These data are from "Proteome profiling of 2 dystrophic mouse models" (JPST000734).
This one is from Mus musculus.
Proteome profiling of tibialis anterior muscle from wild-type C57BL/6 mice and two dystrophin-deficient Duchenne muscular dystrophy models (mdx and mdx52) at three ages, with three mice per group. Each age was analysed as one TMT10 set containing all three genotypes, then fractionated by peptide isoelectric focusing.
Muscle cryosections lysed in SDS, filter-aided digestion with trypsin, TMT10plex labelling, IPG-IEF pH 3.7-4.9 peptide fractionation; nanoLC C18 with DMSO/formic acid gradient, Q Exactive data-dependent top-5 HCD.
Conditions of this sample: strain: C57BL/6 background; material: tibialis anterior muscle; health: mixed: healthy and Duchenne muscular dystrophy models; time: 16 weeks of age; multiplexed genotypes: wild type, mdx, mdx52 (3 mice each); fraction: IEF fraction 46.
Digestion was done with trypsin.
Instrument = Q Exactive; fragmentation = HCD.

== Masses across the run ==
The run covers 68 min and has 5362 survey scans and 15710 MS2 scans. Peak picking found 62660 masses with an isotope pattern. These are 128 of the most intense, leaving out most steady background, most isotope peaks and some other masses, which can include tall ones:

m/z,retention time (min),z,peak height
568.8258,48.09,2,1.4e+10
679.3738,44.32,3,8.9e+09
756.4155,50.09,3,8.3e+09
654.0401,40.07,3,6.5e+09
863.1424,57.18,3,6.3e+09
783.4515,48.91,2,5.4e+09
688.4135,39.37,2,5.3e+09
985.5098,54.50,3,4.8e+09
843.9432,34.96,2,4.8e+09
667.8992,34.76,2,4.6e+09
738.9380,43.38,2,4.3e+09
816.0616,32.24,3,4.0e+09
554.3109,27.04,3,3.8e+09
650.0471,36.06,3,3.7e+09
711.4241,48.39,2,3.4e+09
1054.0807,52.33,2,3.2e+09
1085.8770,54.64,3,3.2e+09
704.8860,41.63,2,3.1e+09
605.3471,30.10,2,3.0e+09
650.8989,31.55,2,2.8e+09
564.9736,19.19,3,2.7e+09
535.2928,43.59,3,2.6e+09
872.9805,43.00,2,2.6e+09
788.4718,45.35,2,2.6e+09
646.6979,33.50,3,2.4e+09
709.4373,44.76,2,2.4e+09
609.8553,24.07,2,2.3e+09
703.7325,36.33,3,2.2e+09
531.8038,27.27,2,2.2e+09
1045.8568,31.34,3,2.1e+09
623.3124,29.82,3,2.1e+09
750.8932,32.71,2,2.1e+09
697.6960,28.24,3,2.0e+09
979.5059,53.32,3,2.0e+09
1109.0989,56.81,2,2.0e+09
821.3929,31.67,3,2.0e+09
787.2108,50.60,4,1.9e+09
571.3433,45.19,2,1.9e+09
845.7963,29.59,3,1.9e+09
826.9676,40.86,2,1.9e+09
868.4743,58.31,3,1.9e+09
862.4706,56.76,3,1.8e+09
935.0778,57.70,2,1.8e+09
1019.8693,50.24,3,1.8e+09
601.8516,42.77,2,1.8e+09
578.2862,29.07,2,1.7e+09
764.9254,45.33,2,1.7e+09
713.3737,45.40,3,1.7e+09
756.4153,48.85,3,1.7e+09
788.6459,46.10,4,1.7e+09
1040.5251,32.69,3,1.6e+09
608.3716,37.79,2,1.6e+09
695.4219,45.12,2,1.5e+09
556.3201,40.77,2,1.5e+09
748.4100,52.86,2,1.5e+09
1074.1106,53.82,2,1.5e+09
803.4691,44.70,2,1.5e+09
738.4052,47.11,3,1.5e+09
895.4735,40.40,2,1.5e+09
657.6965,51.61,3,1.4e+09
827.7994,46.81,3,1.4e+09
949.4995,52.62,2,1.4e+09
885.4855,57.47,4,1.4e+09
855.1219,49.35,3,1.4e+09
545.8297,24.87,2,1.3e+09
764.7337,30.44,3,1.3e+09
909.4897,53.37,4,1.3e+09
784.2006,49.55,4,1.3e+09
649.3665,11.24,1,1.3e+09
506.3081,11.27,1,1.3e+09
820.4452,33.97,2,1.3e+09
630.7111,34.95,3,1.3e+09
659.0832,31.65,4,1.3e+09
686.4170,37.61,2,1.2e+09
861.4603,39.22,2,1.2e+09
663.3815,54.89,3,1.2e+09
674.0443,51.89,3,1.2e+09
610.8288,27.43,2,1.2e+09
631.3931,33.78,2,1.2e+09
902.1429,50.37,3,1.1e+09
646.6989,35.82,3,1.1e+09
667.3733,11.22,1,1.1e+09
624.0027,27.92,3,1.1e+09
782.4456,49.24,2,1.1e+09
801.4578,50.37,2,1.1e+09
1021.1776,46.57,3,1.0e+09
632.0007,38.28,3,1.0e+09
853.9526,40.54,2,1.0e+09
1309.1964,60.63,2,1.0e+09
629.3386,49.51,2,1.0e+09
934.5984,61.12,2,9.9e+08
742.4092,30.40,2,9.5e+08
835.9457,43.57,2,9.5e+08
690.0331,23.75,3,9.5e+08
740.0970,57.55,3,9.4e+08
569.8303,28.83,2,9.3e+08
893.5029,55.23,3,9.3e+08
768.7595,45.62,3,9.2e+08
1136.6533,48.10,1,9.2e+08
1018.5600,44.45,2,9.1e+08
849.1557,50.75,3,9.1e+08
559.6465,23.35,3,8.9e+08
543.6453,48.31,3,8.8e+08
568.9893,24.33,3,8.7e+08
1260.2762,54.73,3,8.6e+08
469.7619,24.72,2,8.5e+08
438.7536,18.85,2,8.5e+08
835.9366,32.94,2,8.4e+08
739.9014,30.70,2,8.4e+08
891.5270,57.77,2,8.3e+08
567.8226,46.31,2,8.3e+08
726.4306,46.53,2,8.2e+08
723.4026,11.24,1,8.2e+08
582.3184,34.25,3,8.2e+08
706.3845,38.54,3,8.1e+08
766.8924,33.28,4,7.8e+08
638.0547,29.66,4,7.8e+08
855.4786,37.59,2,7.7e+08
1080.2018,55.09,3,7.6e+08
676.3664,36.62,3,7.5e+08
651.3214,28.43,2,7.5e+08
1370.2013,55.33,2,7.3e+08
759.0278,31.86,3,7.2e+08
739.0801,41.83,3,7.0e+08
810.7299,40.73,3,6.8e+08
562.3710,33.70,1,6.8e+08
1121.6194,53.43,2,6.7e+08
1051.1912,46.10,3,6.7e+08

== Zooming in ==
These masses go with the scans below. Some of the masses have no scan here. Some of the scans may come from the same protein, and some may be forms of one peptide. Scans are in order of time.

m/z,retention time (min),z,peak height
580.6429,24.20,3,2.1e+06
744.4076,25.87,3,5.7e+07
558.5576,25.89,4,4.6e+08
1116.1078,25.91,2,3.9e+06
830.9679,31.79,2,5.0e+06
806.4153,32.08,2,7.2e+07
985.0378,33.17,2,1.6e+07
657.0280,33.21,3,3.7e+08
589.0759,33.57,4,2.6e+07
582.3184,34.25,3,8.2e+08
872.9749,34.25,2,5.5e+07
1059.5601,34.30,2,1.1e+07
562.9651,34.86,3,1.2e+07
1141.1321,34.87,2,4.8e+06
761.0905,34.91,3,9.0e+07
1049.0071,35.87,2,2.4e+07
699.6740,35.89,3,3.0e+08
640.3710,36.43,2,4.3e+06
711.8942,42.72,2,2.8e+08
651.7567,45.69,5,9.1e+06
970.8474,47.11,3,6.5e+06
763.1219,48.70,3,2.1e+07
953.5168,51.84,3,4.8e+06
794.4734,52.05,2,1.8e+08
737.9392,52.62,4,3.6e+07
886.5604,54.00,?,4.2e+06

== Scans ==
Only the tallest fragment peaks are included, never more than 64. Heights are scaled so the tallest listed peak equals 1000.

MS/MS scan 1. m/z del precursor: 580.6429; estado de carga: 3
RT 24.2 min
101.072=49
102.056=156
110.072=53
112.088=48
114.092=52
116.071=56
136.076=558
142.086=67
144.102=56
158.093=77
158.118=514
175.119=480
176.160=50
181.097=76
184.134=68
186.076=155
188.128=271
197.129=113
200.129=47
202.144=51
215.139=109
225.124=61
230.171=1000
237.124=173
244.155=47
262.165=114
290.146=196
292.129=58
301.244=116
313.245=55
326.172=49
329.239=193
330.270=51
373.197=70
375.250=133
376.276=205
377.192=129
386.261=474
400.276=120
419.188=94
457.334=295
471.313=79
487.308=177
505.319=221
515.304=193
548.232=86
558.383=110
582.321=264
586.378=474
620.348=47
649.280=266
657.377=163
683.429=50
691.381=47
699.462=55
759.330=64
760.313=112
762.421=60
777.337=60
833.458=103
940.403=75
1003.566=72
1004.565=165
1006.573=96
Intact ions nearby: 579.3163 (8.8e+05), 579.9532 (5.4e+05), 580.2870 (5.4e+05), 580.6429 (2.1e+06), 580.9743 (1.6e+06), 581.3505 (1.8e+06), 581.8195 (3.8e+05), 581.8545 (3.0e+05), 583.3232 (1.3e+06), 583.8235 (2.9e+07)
Assignments: y1 = 175.119; y2 = 290.146; y3 = 419.188; y4 = 548.232; y5 = 649.280; y6 = 777.337; y7 = 940.403; b2 = 457.334; b3 = 586.378; b4 = 699.462; y1-NH3 = 158.093; y6-H2O = 759.330; y6-NH3 = 760.313; a3 = 558.383; imm Q = 101.072; imm E = 102.056; imm R-NH3 = 112.088; imm Y = 136.076; intact tag = 230.171
Sequences that fit:
  VK[TMT6plex]ELTYQTEEDR - 90%

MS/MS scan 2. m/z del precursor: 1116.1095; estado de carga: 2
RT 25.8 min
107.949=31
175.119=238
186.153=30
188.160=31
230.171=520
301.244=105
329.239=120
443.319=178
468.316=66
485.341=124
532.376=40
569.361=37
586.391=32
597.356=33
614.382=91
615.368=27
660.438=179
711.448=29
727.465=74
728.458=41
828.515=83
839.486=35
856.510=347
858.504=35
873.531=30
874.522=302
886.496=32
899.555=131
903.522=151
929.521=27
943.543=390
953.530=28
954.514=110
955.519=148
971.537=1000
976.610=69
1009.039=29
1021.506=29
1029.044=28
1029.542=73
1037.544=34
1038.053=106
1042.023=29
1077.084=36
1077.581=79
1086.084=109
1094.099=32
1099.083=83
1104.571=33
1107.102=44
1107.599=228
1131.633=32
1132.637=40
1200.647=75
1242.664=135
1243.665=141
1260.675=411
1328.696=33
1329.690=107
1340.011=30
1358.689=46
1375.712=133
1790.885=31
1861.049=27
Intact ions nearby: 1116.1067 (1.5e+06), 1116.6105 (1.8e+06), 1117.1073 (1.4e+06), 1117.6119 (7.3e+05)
Assignments: y1 = 175.119; y2 = 532.376; y3 = 660.438; y5 = 903.522; y7 = 1131.633; y8 = 1260.675; y9 = 1375.712; b1 = 329.239; b2 = 485.341; b3 = 614.382; b4 = 727.465; b5 = 856.510; b6 = 971.537; b9 = 1328.696; b13++ = 1029.044; y5-NH3 = 886.496; y8-H2O = 1242.664; y9-NH3 = 1358.689; b2-NH3 = 468.316; b3-NH3 = 597.356; b5-NH3 = 839.486; b6-H2O = 953.530; b6-NH3 = 954.514; a1 = 301.244; a3 = 586.391; a5 = 828.515; a6 = 943.543; parent-H2O++ = 1107.102; parent-NH3++ = 1107.599; internal-EQK[TMT6plex] = 615.368; intact tag = 230.171; y7 iso1 = 1132.637; y8-H2O iso1 = 1243.665
Sequences that fit:
  [TMT6plex]-VRELEN[Deamidated]EVENEQK[TMT6plex]R - 99%

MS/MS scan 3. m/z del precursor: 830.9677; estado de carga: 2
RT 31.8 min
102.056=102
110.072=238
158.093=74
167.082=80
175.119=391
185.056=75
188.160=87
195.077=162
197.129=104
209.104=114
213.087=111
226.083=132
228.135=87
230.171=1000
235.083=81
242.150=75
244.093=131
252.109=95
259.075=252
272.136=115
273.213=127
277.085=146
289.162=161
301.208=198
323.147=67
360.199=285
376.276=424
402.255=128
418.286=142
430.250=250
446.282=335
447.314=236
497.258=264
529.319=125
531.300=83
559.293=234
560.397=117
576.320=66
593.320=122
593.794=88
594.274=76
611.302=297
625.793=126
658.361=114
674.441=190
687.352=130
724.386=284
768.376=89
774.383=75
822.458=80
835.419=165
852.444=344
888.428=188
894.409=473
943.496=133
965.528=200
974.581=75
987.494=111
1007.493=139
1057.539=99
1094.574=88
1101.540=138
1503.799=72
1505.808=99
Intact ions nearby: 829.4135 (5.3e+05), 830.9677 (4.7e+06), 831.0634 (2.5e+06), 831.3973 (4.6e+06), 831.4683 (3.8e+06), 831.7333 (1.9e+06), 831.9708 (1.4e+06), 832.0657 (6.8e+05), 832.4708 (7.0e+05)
Assignments: y1 = 376.276; y2 = 447.314; y3 = 560.397; y4 = 674.441; y7 = 974.581; b1 = 301.208; b2 = 430.250; b3 = 559.293; b4 = 687.352; b5 = 774.383; b6 = 888.428; b7 = 987.494; b8 = 1101.540; a1 = 273.213; a2 = 402.255; a3 = 531.300; parent-NH3++ = 822.458; imm E = 102.056; intact tag = 230.171
Sequences that fit:
  [TMT6plex]-AEEQSNVNLAK[TMT6plex] - 99%

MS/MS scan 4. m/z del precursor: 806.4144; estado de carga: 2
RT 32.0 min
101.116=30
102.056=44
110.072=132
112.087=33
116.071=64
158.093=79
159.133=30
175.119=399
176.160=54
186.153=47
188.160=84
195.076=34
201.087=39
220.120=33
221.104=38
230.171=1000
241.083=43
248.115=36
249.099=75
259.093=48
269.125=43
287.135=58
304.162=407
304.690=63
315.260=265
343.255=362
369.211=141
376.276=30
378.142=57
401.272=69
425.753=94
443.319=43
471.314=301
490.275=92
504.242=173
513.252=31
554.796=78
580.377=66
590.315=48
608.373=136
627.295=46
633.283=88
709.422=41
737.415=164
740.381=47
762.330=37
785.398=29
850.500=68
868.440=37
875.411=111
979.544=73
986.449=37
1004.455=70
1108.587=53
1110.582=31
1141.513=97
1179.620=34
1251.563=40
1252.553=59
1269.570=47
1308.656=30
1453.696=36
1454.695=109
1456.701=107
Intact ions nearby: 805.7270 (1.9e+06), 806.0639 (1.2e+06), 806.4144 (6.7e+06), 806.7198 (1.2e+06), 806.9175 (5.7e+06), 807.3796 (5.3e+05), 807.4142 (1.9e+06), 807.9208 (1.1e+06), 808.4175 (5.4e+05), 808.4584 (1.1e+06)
Assignments: y1 = 175.119; y2 = 304.162; y4 = 504.242; y5 = 633.283; y6 = 762.330; y7 = 875.411; y8 = 1004.455; y9 = 1141.513; y10 = 1269.570; b1 = 343.255; b2 = 471.314; b3 = 608.373; b4 = 737.415; b5 = 850.500; b5++ = 425.753; b6 = 979.544; b6++ = 490.275; b7 = 1108.587; b7++ = 554.796; b8 = 1179.620; b8++ = 590.315; b9 = 1308.656; y1-NH3 = 158.093; y2-NH3 = 287.135; y8-H2O = 986.449; y10-H2O = 1251.563; y10-NH3 = 1252.553; a1 = 315.260; a2 = 443.319; a3 = 580.377; a4 = 709.422; internal-EA = 201.087; internal-EE-H2O = 241.083; internal-EE = 259.093; imm E = 102.056; imm H = 110.072; imm R-NH3 = 112.087; intact tag = 230.171
Sequences that fit:
  [TMT6plex]-IQHELEEAEER - 50%
  [TMT6plex]-LQHELEEAEER - 50%
Leucine and isoleucine cannot be told apart here.

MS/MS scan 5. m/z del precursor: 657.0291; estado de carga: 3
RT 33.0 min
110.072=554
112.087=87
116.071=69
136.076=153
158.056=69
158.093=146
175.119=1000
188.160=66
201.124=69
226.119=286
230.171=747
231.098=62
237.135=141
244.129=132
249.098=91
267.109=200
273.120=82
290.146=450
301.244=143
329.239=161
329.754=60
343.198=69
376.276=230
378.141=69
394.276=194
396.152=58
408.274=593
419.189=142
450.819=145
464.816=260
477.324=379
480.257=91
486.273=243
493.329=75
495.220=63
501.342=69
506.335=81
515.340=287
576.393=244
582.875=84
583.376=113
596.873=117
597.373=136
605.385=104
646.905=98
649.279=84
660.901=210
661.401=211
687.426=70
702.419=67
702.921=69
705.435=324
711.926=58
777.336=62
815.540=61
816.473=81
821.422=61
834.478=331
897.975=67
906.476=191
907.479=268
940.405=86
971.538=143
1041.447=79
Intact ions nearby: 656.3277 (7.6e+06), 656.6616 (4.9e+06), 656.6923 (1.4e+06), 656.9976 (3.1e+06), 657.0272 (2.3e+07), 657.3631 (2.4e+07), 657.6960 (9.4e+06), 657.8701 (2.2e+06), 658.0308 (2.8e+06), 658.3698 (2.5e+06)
Relative to scan 1, the neutral mass is about 229.16 Da heavier. Recurring here: scan 1's y1, y2, y3, y5, y6 and y7. Moved by the same mass: scan 1's b3 to 815.540.
Assignments: y1 = 175.119; y2 = 290.146; y3 = 419.189; y5 = 649.279; y6 = 777.336; y7 = 940.405; y8 = 1041.447; b1 = 329.239; b3 = 815.540; b3++ = 408.274; b4++ = 464.816; b5++ = 515.340; b6++ = 596.873; b7++ = 660.901; b11++ = 897.975; y1-NH3 = 158.093; y2-NH3 = 273.120; b5-H2O++ = 506.335; b8-H2O++ = 702.419; a1 = 301.244; imm R-NH3 = 112.087; imm Y = 136.076; intact tag = 230.171; b6++ iso1 = 597.373; b7++ iso1 = 661.401; b8-H2O++ iso1 = 702.921
Sequences that fit:
  [TMT6plex]-VK[TMT6plex]ELTYQTEEDR - 99%

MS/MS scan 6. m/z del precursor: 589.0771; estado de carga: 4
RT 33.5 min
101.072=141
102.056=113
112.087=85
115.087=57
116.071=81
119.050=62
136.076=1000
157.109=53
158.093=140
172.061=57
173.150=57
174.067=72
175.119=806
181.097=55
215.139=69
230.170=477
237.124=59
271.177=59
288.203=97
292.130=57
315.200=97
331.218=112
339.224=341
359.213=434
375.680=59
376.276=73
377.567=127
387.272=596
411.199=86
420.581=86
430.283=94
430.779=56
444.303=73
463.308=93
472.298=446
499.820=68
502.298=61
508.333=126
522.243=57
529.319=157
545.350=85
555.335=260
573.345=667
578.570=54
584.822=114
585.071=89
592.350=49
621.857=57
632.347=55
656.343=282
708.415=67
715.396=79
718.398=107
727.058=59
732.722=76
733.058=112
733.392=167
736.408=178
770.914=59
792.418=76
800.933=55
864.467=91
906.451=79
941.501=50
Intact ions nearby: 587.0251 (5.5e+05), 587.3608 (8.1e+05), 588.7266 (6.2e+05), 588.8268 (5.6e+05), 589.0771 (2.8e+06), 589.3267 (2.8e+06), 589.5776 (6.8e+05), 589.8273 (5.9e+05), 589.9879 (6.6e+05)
Assignments: y1 = 175.119; y2 = 288.203; y3 = 387.272; y4 = 502.298; y5++ = 430.283; y6++ = 508.333; y6+++ = 339.224; y7+++ = 377.567; y8+++ = 420.581; y13++ = 941.501; b1 = 359.213; b2 = 472.298; b3 = 573.345; b4 = 736.408; b5 = 864.467; b12+++ = 656.343; b14+++ = 727.058; y1-H2O = 157.109; y1-NH3 = 158.093; y2-NH3 = 271.177; y6-NH3++ = 499.820; y8-NH3++ = 621.857; y11-NH3++ = 800.933; b3-H2O = 555.335; b4-H2O = 718.398; a1 = 331.218; a2 = 444.303; a3 = 545.350; a4 = 708.415; parent-NH3++++ = 584.822; internal-LT = 215.139; internal-YQ = 292.130; imm Q = 101.072; imm E = 102.056; imm R-NH3 = 112.087; imm Y = 136.076; intact tag = 230.170; parent-NH3++++ iso1 = 585.071
Sequences that fit:
  [TMT6plex]-ELTYQTEEDRK[TMT6plex]N[Deamidated]VLR - 99%

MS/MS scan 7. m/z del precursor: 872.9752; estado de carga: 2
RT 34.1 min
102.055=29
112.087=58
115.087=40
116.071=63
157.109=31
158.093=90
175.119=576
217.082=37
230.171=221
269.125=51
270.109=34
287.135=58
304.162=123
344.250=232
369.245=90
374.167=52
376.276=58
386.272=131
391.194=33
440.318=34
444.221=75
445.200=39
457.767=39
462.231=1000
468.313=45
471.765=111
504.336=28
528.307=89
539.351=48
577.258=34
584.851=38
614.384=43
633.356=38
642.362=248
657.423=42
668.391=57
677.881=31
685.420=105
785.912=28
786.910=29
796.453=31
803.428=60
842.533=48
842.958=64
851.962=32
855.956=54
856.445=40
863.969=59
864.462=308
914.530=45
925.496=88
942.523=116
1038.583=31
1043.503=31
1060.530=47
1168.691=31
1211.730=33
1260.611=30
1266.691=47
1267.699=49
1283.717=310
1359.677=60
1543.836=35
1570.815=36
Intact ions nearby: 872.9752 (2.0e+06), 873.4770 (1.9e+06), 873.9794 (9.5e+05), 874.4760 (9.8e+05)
Assignments: y1 = 175.119; y2 = 304.162; y3 = 391.194; y4 = 462.231; y5 = 577.258; y7 = 803.428; y9 = 1060.530; y11 = 1260.611; y12 = 1359.677; b1 = 386.272; b4 = 685.420; b6 = 942.523; b6++ = 471.765; b7++ = 528.307; b8 = 1168.691; b8++ = 584.851; b9 = 1283.717; b9++ = 642.362; b10++ = 677.881; b12 = 1570.815; b12++ = 785.912; y1-H2O = 157.109; y1-NH3 = 158.093; y2-NH3 = 287.135; y3-NH3 = 374.167; y4-H2O = 444.221; y4-NH3 = 445.200; y9-NH3 = 1043.503; b2-NH3 = 468.313; b3-NH3 = 539.351; b4-NH3 = 668.391; b5-NH3 = 796.453; b6-NH3 = 925.496; b7-NH3 = 1038.583; b9-NH3 = 1266.691; b9-H2O++ = 633.356; a4 = 657.423; a6 = 914.530; parent-H2O++ = 863.969; parent-NH3++ = 864.462; internal-SE = 217.082; imm E = 102.055; imm R-NH3 = 112.087; intact tag = 230.171; b9-NH3 iso1 = 1267.699
Sequences that fit:
  [TMT6plex]-RVAEQELLDASER - 99%

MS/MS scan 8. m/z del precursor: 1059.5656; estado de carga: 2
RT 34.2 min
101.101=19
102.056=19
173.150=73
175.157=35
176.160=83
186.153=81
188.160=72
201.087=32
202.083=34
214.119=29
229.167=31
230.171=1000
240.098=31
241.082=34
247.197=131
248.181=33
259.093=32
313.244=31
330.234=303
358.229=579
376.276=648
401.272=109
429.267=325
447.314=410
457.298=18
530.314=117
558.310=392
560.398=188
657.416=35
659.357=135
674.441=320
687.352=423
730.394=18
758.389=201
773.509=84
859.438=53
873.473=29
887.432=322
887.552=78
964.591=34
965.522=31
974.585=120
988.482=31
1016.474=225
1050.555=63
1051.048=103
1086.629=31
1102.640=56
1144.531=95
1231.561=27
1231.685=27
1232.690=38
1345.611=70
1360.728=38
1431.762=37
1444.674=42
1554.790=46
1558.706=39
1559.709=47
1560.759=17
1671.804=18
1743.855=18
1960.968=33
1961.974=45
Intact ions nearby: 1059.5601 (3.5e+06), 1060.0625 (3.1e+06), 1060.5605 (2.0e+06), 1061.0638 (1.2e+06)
Relative to scan 3, the neutral mass is about 457.20 Da heavier. Recurring here: that scan's y1, y2, y3, y4 and y7. Shifted by that mass: scan 3's b1 to 758.389 (b5 here), b2 to 887.432 (b6 here), b3 to 1016.474 (b7 here), b4 to 1144.531 (b8 here), b5 to 1231.561 (b9 here).
Assignments: y1 = 376.276; y2 = 447.314; y3 = 560.398; y4 = 674.441; y5 = 773.509; y6 = 887.552; y7 = 974.585; y8 = 1102.640; y9 = 1231.685; y10 = 1360.728; y11 = 1431.762; b1 = 358.229; b2 = 429.267; b3 = 558.310; b4 = 687.352; b5 = 758.389; b6 = 887.432; b7 = 1016.474; b8 = 1144.531; b9 = 1231.561; b10 = 1345.611; b11 = 1444.674; b13 = 1671.804; y4-NH3 = 657.416; y14-NH3 = 1743.855; a1 = 330.234; a2 = 401.272; a3 = 530.314; a4 = 659.357; a5 = 730.394; a6 = 859.438; a7 = 988.482; parent-H2O++ = 1050.555; parent-NH3++ = 1051.048; internal-AE = 201.087; internal-SN = 202.083; internal-NV = 214.119; internal-EE-H2O = 241.082; internal-EE = 259.093; imm E = 102.056; intact tag = 230.171; y9 iso1 = 1232.690
Sequences that fit:
  [TMT6plex]-QAEEAEEQSNVNLAK[TMT6plex] - 90%

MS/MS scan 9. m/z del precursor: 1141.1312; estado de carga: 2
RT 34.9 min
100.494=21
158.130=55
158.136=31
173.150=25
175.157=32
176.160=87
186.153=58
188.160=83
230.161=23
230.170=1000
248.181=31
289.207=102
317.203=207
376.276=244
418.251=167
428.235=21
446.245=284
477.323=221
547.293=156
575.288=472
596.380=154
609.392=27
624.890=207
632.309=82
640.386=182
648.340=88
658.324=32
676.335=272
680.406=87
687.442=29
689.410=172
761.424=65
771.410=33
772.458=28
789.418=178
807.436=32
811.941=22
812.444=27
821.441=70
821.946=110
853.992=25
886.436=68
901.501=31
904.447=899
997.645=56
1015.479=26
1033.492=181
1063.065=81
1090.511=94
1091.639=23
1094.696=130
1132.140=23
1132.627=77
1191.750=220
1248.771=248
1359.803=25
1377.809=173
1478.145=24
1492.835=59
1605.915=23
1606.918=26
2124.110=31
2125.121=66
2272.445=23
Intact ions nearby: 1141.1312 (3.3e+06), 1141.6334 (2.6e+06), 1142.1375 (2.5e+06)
Assignments: y1 = 376.276; y2 = 477.323; y3 = 640.386; y4 = 997.645; y5 = 1094.696; y6 = 1191.750; y7 = 1248.771; y7++ = 624.890; y8 = 1377.809; y8++ = 689.410; y9 = 1492.835; y10 = 1605.915; y11++ = 853.992; b1 = 317.203; b2 = 446.245; b3 = 575.288; b4 = 676.335; b5 = 789.418; b6 = 904.447; b7 = 1033.492; b8 = 1090.511; b11++ = 821.441; y8-H2O = 1359.803; y8-H2O++ = 680.406; b2-H2O = 428.235; b4-H2O = 658.324; b5-H2O = 771.410; b6-H2O = 886.436; b7-H2O = 1015.479; a1 = 289.207; a2 = 418.251; a3 = 547.293; a4 = 648.340; a5 = 761.424; parent-NH3++ = 1132.627; internal-GPPK[TMT6plex] = 609.392; intact tag = 230.170; b11++ iso1 = 821.946; y10 iso1 = 1606.918
Sequences that fit:
  [TMT6plex]-SEETLDEGPPK[TMT6plex]YTK[TMT6plex] - 99%

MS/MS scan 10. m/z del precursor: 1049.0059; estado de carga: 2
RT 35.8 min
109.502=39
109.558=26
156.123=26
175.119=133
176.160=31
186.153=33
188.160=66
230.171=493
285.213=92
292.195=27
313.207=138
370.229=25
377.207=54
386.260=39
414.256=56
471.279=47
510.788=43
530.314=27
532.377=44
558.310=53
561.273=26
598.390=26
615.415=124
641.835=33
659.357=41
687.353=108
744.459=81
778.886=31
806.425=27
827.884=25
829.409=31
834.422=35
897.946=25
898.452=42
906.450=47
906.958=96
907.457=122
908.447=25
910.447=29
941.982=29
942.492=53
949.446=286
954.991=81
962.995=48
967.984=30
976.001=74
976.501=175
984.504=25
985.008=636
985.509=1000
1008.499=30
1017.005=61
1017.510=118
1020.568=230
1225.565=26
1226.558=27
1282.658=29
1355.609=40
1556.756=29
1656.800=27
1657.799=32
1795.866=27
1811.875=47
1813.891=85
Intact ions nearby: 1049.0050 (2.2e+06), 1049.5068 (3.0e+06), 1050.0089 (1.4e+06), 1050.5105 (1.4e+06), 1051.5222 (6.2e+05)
Assignments: y1 = 175.119; y2 = 532.377; b1 = 377.207; y3-CH4SO = 615.415; y4-CH4SO = 744.459; y6-CH4SO = 1020.568; y8-CH4SO = 1282.658; y12-CH4SO = 1656.800; b2-CH4SO = 414.256; b3-CH4SO = 471.279; b4-CH4SO = 558.310; b5-CH4SO = 687.353; b6-CH4SO = 834.422; b7-CH4SO = 949.446; b9-CH4SO = 1225.565; parent-CH4SO++ = 1017.005; intact tag = 230.171; parent-CH4SO++ iso1 = 1017.510; b9-CH4SO iso1 = 1226.558; y12-CH4SO iso1 = 1657.799
Sequences that fit:
  [TMT6plex]-M[Oxidation]TGSEFDFEEM[Oxidation]K[TMT6plex]R - 90%

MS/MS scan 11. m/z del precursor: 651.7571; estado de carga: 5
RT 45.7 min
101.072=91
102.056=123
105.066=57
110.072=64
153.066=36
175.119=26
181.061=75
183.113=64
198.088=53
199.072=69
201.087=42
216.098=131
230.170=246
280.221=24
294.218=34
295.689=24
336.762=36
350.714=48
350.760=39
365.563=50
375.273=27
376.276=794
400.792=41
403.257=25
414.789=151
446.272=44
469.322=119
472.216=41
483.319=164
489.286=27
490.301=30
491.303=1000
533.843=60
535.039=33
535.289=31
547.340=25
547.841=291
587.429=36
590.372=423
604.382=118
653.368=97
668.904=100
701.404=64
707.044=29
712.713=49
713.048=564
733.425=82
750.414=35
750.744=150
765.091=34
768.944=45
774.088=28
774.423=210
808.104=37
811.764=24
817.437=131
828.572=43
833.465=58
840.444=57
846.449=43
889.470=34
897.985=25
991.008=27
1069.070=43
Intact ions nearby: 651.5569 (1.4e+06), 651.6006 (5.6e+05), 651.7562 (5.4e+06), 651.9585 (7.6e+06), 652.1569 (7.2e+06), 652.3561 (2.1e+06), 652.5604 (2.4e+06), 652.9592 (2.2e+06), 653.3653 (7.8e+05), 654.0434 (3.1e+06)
Assignments: y1 = 376.276; y2 = 491.303; y3 = 590.372; y3++ = 295.689; b1 = 587.429; b1++ = 294.218; b2++ = 350.760; b3 = 828.572; b3++ = 414.789; b4++ = 483.319; b5++ = 547.841; b5+++ = 365.563; b6++ = 604.382; b6+++ = 403.257; b7++ = 668.904; b7+++ = 446.272; b8++ = 733.425; b8+++ = 489.286; b9++ = 768.944; b10++ = 833.465; b11++ = 897.985; b14++ = 1069.070; b14+++ = 713.048; b15+++ = 750.744; b16+++ = 774.423; b17+++ = 817.437; b18+++ = 846.449; y4-NH3 = 701.404; b11-NH3++ = 889.470; internal-SQ-H2O = 198.088; internal-EA = 201.087; internal-SQ = 216.098; internal-ERAD = 472.216; imm Q = 101.072; imm E = 102.056; imm H = 110.072; intact tag = 230.170
Sequences that fit:
  [TMT6plex]-K[TMT6plex]IQHELEEAEERADIAESQVN[Deamidated]K[TMT6plex] - 50%
  [TMT6plex]-K[TMT6plex]LQHELEEAEERADIAESQVN[Deamidated]K[TMT6plex] - 50%
Leucine and isoleucine cannot be told apart here.

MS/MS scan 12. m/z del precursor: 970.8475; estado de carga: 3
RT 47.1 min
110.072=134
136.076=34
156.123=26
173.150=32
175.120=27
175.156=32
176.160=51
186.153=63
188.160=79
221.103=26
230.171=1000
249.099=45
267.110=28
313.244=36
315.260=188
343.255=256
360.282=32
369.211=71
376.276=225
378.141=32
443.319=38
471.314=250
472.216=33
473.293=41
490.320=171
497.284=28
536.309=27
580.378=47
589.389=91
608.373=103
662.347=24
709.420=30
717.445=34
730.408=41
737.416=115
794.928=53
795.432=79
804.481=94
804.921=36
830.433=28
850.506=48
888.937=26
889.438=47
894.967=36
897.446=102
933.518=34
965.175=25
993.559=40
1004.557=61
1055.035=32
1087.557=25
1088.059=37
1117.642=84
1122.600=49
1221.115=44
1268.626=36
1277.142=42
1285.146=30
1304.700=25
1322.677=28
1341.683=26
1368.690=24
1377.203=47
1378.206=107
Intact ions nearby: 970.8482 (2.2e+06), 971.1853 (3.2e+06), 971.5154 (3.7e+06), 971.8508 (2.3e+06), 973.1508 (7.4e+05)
Assignments: y1 = 376.276; y2 = 490.320; y3 = 589.389; y4 = 717.445; y5 = 804.481; y6 = 933.518; y7 = 1004.557; y8 = 1117.642; y11++ = 730.408; y12++ = 794.928; y14++ = 894.967; y17++ = 1087.557; b1 = 343.255; b2 = 471.314; b3 = 608.373; b4 = 737.416; b4++ = 369.211; b5 = 850.506; b6 = 993.559; b6++ = 497.284; b7 = 1122.600; b9 = 1322.677; b13++ = 897.446; y2-NH3 = 473.293; b13-NH3++ = 888.937; a1 = 315.260; a2 = 443.319; a3 = 580.378; a4 = 709.420; parent-NH3+++ = 965.175; internal-HE-H2O = 249.099; internal-HE = 267.110; internal-ERAD = 472.216; imm H = 110.072; intact tag = 230.171; y12++ iso1 = 795.432; b13-NH3++ iso1 = 889.438; y17++ iso1 = 1088.059
Sequences that fit:
  [TMT6plex]-IQHELE[Methyl]EAEERADIAESQVNK[TMT6plex] - 45%
  [TMT6plex]-LQHELE[Methyl]EAEERADIAESQVNK[TMT6plex] - 45%
Leucine and isoleucine cannot be told apart here.

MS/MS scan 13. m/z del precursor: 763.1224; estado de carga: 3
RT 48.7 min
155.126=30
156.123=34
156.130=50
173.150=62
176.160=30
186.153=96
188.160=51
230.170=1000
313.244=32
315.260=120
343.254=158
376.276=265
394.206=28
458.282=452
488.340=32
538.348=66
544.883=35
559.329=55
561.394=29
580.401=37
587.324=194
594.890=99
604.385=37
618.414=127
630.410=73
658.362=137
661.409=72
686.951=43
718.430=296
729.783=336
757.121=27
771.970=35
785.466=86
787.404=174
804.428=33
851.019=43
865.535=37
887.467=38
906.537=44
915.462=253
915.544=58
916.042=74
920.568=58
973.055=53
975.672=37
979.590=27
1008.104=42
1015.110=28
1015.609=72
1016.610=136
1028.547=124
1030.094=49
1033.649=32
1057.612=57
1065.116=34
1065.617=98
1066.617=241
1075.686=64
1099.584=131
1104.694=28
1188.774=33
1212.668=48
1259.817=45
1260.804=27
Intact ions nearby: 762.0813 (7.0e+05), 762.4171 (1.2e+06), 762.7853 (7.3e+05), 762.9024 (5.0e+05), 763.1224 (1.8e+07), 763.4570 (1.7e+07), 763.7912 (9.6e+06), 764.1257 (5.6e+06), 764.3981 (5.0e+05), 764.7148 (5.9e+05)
Assignments: y1 = 376.276; y2 = 604.385; y3 = 661.409; y4 = 718.430; y5 = 1075.686; y5++ = 538.348; y6 = 1188.774; y6++ = 594.890; y7 = 1259.817; y7++ = 630.410; y8++ = 686.951; y11++ = 851.019; y12++ = 915.544; y13++ = 973.055; b1 = 343.254; b2 = 458.282; b3 = 587.324; b4 = 658.362; b5 = 787.404; b6 = 915.462; b7 = 1028.547; b8 = 1099.584; b9 = 1212.668; b10++ = 785.466; y12-H2O++ = 906.537; a1 = 315.260; a3 = 559.329; a6 = 887.467; parent-H2O+++ = 757.121; intact tag = 230.170; y12++ iso1 = 916.042
Sequences that fit:
  [TMT6plex]-LDEAEQLALK[TMT6plex]GGK[Succinyl]K[TMT6plex] - 45%
  [TMT6plex]-LDEAEQIALK[TMT6plex]GGK[Succinyl]K[TMT6plex] - 45%
Leucine and isoleucine cannot be told apart here.

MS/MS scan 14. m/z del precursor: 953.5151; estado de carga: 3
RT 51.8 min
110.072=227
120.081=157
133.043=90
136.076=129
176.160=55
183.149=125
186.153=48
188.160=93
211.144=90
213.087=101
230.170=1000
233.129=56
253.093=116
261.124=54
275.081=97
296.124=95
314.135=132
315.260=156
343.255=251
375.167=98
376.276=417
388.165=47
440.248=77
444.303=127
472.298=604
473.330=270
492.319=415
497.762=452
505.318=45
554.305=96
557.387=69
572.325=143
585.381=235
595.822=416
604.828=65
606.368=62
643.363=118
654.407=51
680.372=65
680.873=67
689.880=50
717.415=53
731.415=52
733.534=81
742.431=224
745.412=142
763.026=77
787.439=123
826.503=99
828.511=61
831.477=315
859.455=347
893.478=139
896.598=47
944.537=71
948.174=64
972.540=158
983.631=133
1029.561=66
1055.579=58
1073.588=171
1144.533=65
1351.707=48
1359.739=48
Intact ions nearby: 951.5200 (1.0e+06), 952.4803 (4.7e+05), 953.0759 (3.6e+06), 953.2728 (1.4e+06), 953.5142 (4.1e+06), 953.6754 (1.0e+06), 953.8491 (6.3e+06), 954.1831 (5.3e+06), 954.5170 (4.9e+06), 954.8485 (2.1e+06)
Assignments: y1 = 376.276; y2 = 733.534; y3 = 896.598; y4 = 983.631; y4++ = 492.319; y7 = 1359.739; y7++ = 680.372; y9++ = 787.439; y11++ = 893.478; b1 = 343.255; b2 = 472.298; b3 = 585.381; b4 = 745.412; b5 = 859.455; b6 = 972.540; b7 = 1073.588; b7-H2O = 1055.579; a1 = 315.260; a2 = 444.303; a3 = 557.387; a4 = 717.415; internal-PD = 213.087; internal-C[Carbamidomethyl]N = 275.081; internal-TPD-H2O = 296.124; internal-TPD = 314.135; internal-LTC[Carbamidomethyl] = 375.167; internal-IC[Carbamidomethyl]N = 388.165; imm C(cam) = 133.043; imm Y = 136.076; intact tag = 230.170; y7++ iso1 = 680.873
Sequences that fit:
  [TMT6plex]-LEIC[Carbamidomethyl]NLTPDTLTC[Carbamidomethyl]DSYK[TMT6plex]K[TMT6plex] - 99%

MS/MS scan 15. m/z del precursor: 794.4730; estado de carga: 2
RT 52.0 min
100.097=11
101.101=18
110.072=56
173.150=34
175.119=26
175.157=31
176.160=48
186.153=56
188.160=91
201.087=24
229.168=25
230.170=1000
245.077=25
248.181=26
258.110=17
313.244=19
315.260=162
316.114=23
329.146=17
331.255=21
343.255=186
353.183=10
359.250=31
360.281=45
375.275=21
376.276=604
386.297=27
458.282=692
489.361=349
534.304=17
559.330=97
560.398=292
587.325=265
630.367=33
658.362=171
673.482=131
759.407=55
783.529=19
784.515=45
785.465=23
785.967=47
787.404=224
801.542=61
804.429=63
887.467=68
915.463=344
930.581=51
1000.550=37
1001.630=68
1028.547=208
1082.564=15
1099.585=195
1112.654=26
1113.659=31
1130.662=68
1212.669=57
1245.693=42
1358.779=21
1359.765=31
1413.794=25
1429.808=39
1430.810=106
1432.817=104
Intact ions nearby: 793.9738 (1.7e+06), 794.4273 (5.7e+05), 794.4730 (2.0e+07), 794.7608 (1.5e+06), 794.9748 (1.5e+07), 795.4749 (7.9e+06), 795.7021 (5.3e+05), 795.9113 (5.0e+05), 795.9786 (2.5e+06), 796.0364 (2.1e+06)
Assignments: y1 = 376.276; y2 = 489.361; y3 = 560.398; y4 = 673.482; y5 = 801.542; y6 = 930.581; y8 = 1130.662; y9 = 1245.693; b1 = 343.255; b2 = 458.282; b3 = 587.325; b4 = 658.362; b5 = 787.404; b6 = 915.463; b7 = 1028.547; b8 = 1099.585; b9 = 1212.669; y1-NH3 = 359.250; y5-NH3 = 784.515; y8-H2O = 1112.654; b8-NH3 = 1082.564; a1 = 315.260; a3 = 559.330; a4 = 630.367; a5 = 759.407; a6 = 887.467; a7 = 1000.550; parent-H2O++ = 785.465; parent-NH3++ = 785.967; internal-EA = 201.087; internal-DE = 245.077; internal-EQ = 258.110; internal-DEA = 316.114; internal-AEQ = 329.146; intact tag = 230.170; y8-H2O iso1 = 1113.659
Sequences that fit:
  [TMT6plex]-LDEAEQLALK[TMT6plex] - 50%
  [TMT6plex]-LDEAEQIALK[TMT6plex] - 50%
Leucine and isoleucine cannot be told apart here.

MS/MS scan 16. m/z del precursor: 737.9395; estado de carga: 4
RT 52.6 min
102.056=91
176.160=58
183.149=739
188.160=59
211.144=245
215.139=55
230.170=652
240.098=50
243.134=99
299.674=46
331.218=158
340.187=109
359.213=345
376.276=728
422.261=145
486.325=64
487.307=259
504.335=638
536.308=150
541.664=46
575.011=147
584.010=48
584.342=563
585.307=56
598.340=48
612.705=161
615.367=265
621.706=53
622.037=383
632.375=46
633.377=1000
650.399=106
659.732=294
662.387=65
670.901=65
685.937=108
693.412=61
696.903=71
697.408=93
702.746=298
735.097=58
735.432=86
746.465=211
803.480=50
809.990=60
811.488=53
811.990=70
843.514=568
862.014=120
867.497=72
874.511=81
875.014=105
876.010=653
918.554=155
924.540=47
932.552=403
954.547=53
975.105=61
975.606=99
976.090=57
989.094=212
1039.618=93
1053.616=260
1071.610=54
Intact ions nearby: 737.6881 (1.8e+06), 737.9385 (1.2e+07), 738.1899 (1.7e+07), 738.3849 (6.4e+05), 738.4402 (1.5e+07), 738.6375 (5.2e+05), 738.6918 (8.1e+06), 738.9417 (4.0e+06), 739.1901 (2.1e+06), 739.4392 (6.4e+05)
Assignments: y1 = 376.276; y2 = 504.335; y3 = 633.377; y4 = 746.465; y5 = 843.514; y5++ = 422.261; b1 = 359.213; b3 = 585.307; b5 = 1071.610; b5++ = 536.308; b7++ = 670.901; b10++ = 811.488; b11++ = 876.010; b11+++ = 584.342; b12++ = 932.552; b12+++ = 622.037; b13++ = 989.094; b13+++ = 659.732; b14++ = 1053.616; b14+++ = 702.746; b15+++ = 735.097; y2-H2O = 486.325; y2-NH3 = 487.307; y3-H2O = 615.367; y6-H2O = 954.547; y13-NH3++ = 874.511; b7-NH3++ = 662.387; b11-NH3++ = 867.497; a1 = 331.218; internal-PI-CO = 183.149; internal-PI = 211.144; internal-EI-CO = 215.139; internal-EI = 243.134; internal-LEP = 340.187; imm E = 102.056; intact tag = 230.170; b15+++ iso1 = 735.432; b10++ iso1 = 811.990; y13-NH3++ iso1 = 875.014
Sequences that fit:
  [TMT6plex]-EPEK[TMT6plex]EIRPALELLEPIEQK[TMT6plex] - 99%

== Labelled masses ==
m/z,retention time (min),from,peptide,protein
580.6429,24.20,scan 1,VK[TMT6plex]ELTYQTEEDR,Myh4 (or a close relative)
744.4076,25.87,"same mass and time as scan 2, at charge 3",[TMT6plex]-VRELEN[Deamidated]EVENEQK[TMT6plex]R,Myh4
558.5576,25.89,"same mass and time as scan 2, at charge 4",[TMT6plex]-VRELEN[Deamidated]EVENEQK[TMT6plex]R,Myh4
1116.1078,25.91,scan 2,[TMT6plex]-VRELEN[Deamidated]EVENEQK[TMT6plex]R,Myh4
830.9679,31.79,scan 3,[TMT6plex]-AEEQSNVNLAK[TMT6plex],Myh4 (or a close relative)
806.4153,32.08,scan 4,[TMT6plex]-IQHELEEAEER (I or L uncertain),Myh4 (or a close relative)
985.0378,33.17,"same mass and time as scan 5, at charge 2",[TMT6plex]-VK[TMT6plex]ELTYQTEEDR,Myh4 (or a close relative)
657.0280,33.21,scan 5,[TMT6plex]-VK[TMT6plex]ELTYQTEEDR,Myh4 (or a close relative)
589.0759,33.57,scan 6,[TMT6plex]-ELTYQTEEDRK[TMT6plex]N[Deamidated]VLR,Myh4 (or a close relative)
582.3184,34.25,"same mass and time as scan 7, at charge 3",[TMT6plex]-RVAEQELLDASER,Myh4
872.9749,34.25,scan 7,[TMT6plex]-RVAEQELLDASER,Myh4
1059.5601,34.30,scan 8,[TMT6plex]-QAEEAEEQSNVNLAK[TMT6plex],Myh4 (or a close relative)
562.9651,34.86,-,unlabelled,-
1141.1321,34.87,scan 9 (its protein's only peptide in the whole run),[TMT6plex]-SEETLDEGPPK[TMT6plex]YTK[TMT6plex],Fkbp3 (rests on one peptide)
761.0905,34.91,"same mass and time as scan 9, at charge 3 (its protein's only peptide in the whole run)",[TMT6plex]-SEETLDEGPPK[TMT6plex]YTK[TMT6plex],Fkbp3 (rests on one peptide)
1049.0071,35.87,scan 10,[TMT6plex]-M[Oxidation]TGSEFDFEEM[Oxidation]K[TMT6plex]R,Gdi2
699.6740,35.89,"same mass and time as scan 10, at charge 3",[TMT6plex]-M[Oxidation]TGSEFDFEEM[Oxidation]K[TMT6plex]R,Gdi2
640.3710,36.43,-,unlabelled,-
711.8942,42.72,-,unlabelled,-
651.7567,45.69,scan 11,[TMT6plex]-K[TMT6plex]IQHELEEAEERADIAESQVN[Deamidated]K[TMT6plex] (I or L uncertain),Myh4 (or a close relative)
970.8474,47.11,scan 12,[TMT6plex]-IQHELE[Methyl]EAEERADIAESQVNK[TMT6plex] (I or L uncertain),Myh4 (or a close relative)
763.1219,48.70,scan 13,[TMT6plex]-LDEAEQLALK[TMT6plex]GGK[Succinyl]K[TMT6plex] (I or L uncertain),Myh4 (or a close relative)
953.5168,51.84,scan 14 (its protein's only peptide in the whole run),[TMT6plex]-LEIC[Carbamidomethyl]NLTPDTLTC[Carbamidomethyl]DSYK[TMT6plex]K[TMT6plex],Capn2 (rests on one peptide)
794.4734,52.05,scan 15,[TMT6plex]-LDEAEQLALK[TMT6plex] (I or L uncertain),Myh4 (or a close relative)
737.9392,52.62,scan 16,[TMT6plex]-EPEK[TMT6plex]EIRPALELLEPIEQK[TMT6plex],Gdi2
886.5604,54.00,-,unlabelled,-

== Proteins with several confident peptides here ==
- Scans 1, 2, 3, 4, 5, 6, 7, 8, 11, 12, 13 and 15: 11 peptides of Myosin-4 (Myh4, Q5SX39). These scans cover residues 1704-1716, 1801-1814, 1823-1836, 1851-1867, 1885-1899 and 1902-1923 of its 1939 residues. 9 of the peptides could also come from a close relative.
- Scans 10 and 16: 2 peptides of Rab GDP dissociation inhibitor beta (Gdi2, Q61598). These scans cover residues 361-379 and 424-436 of its 445 residues.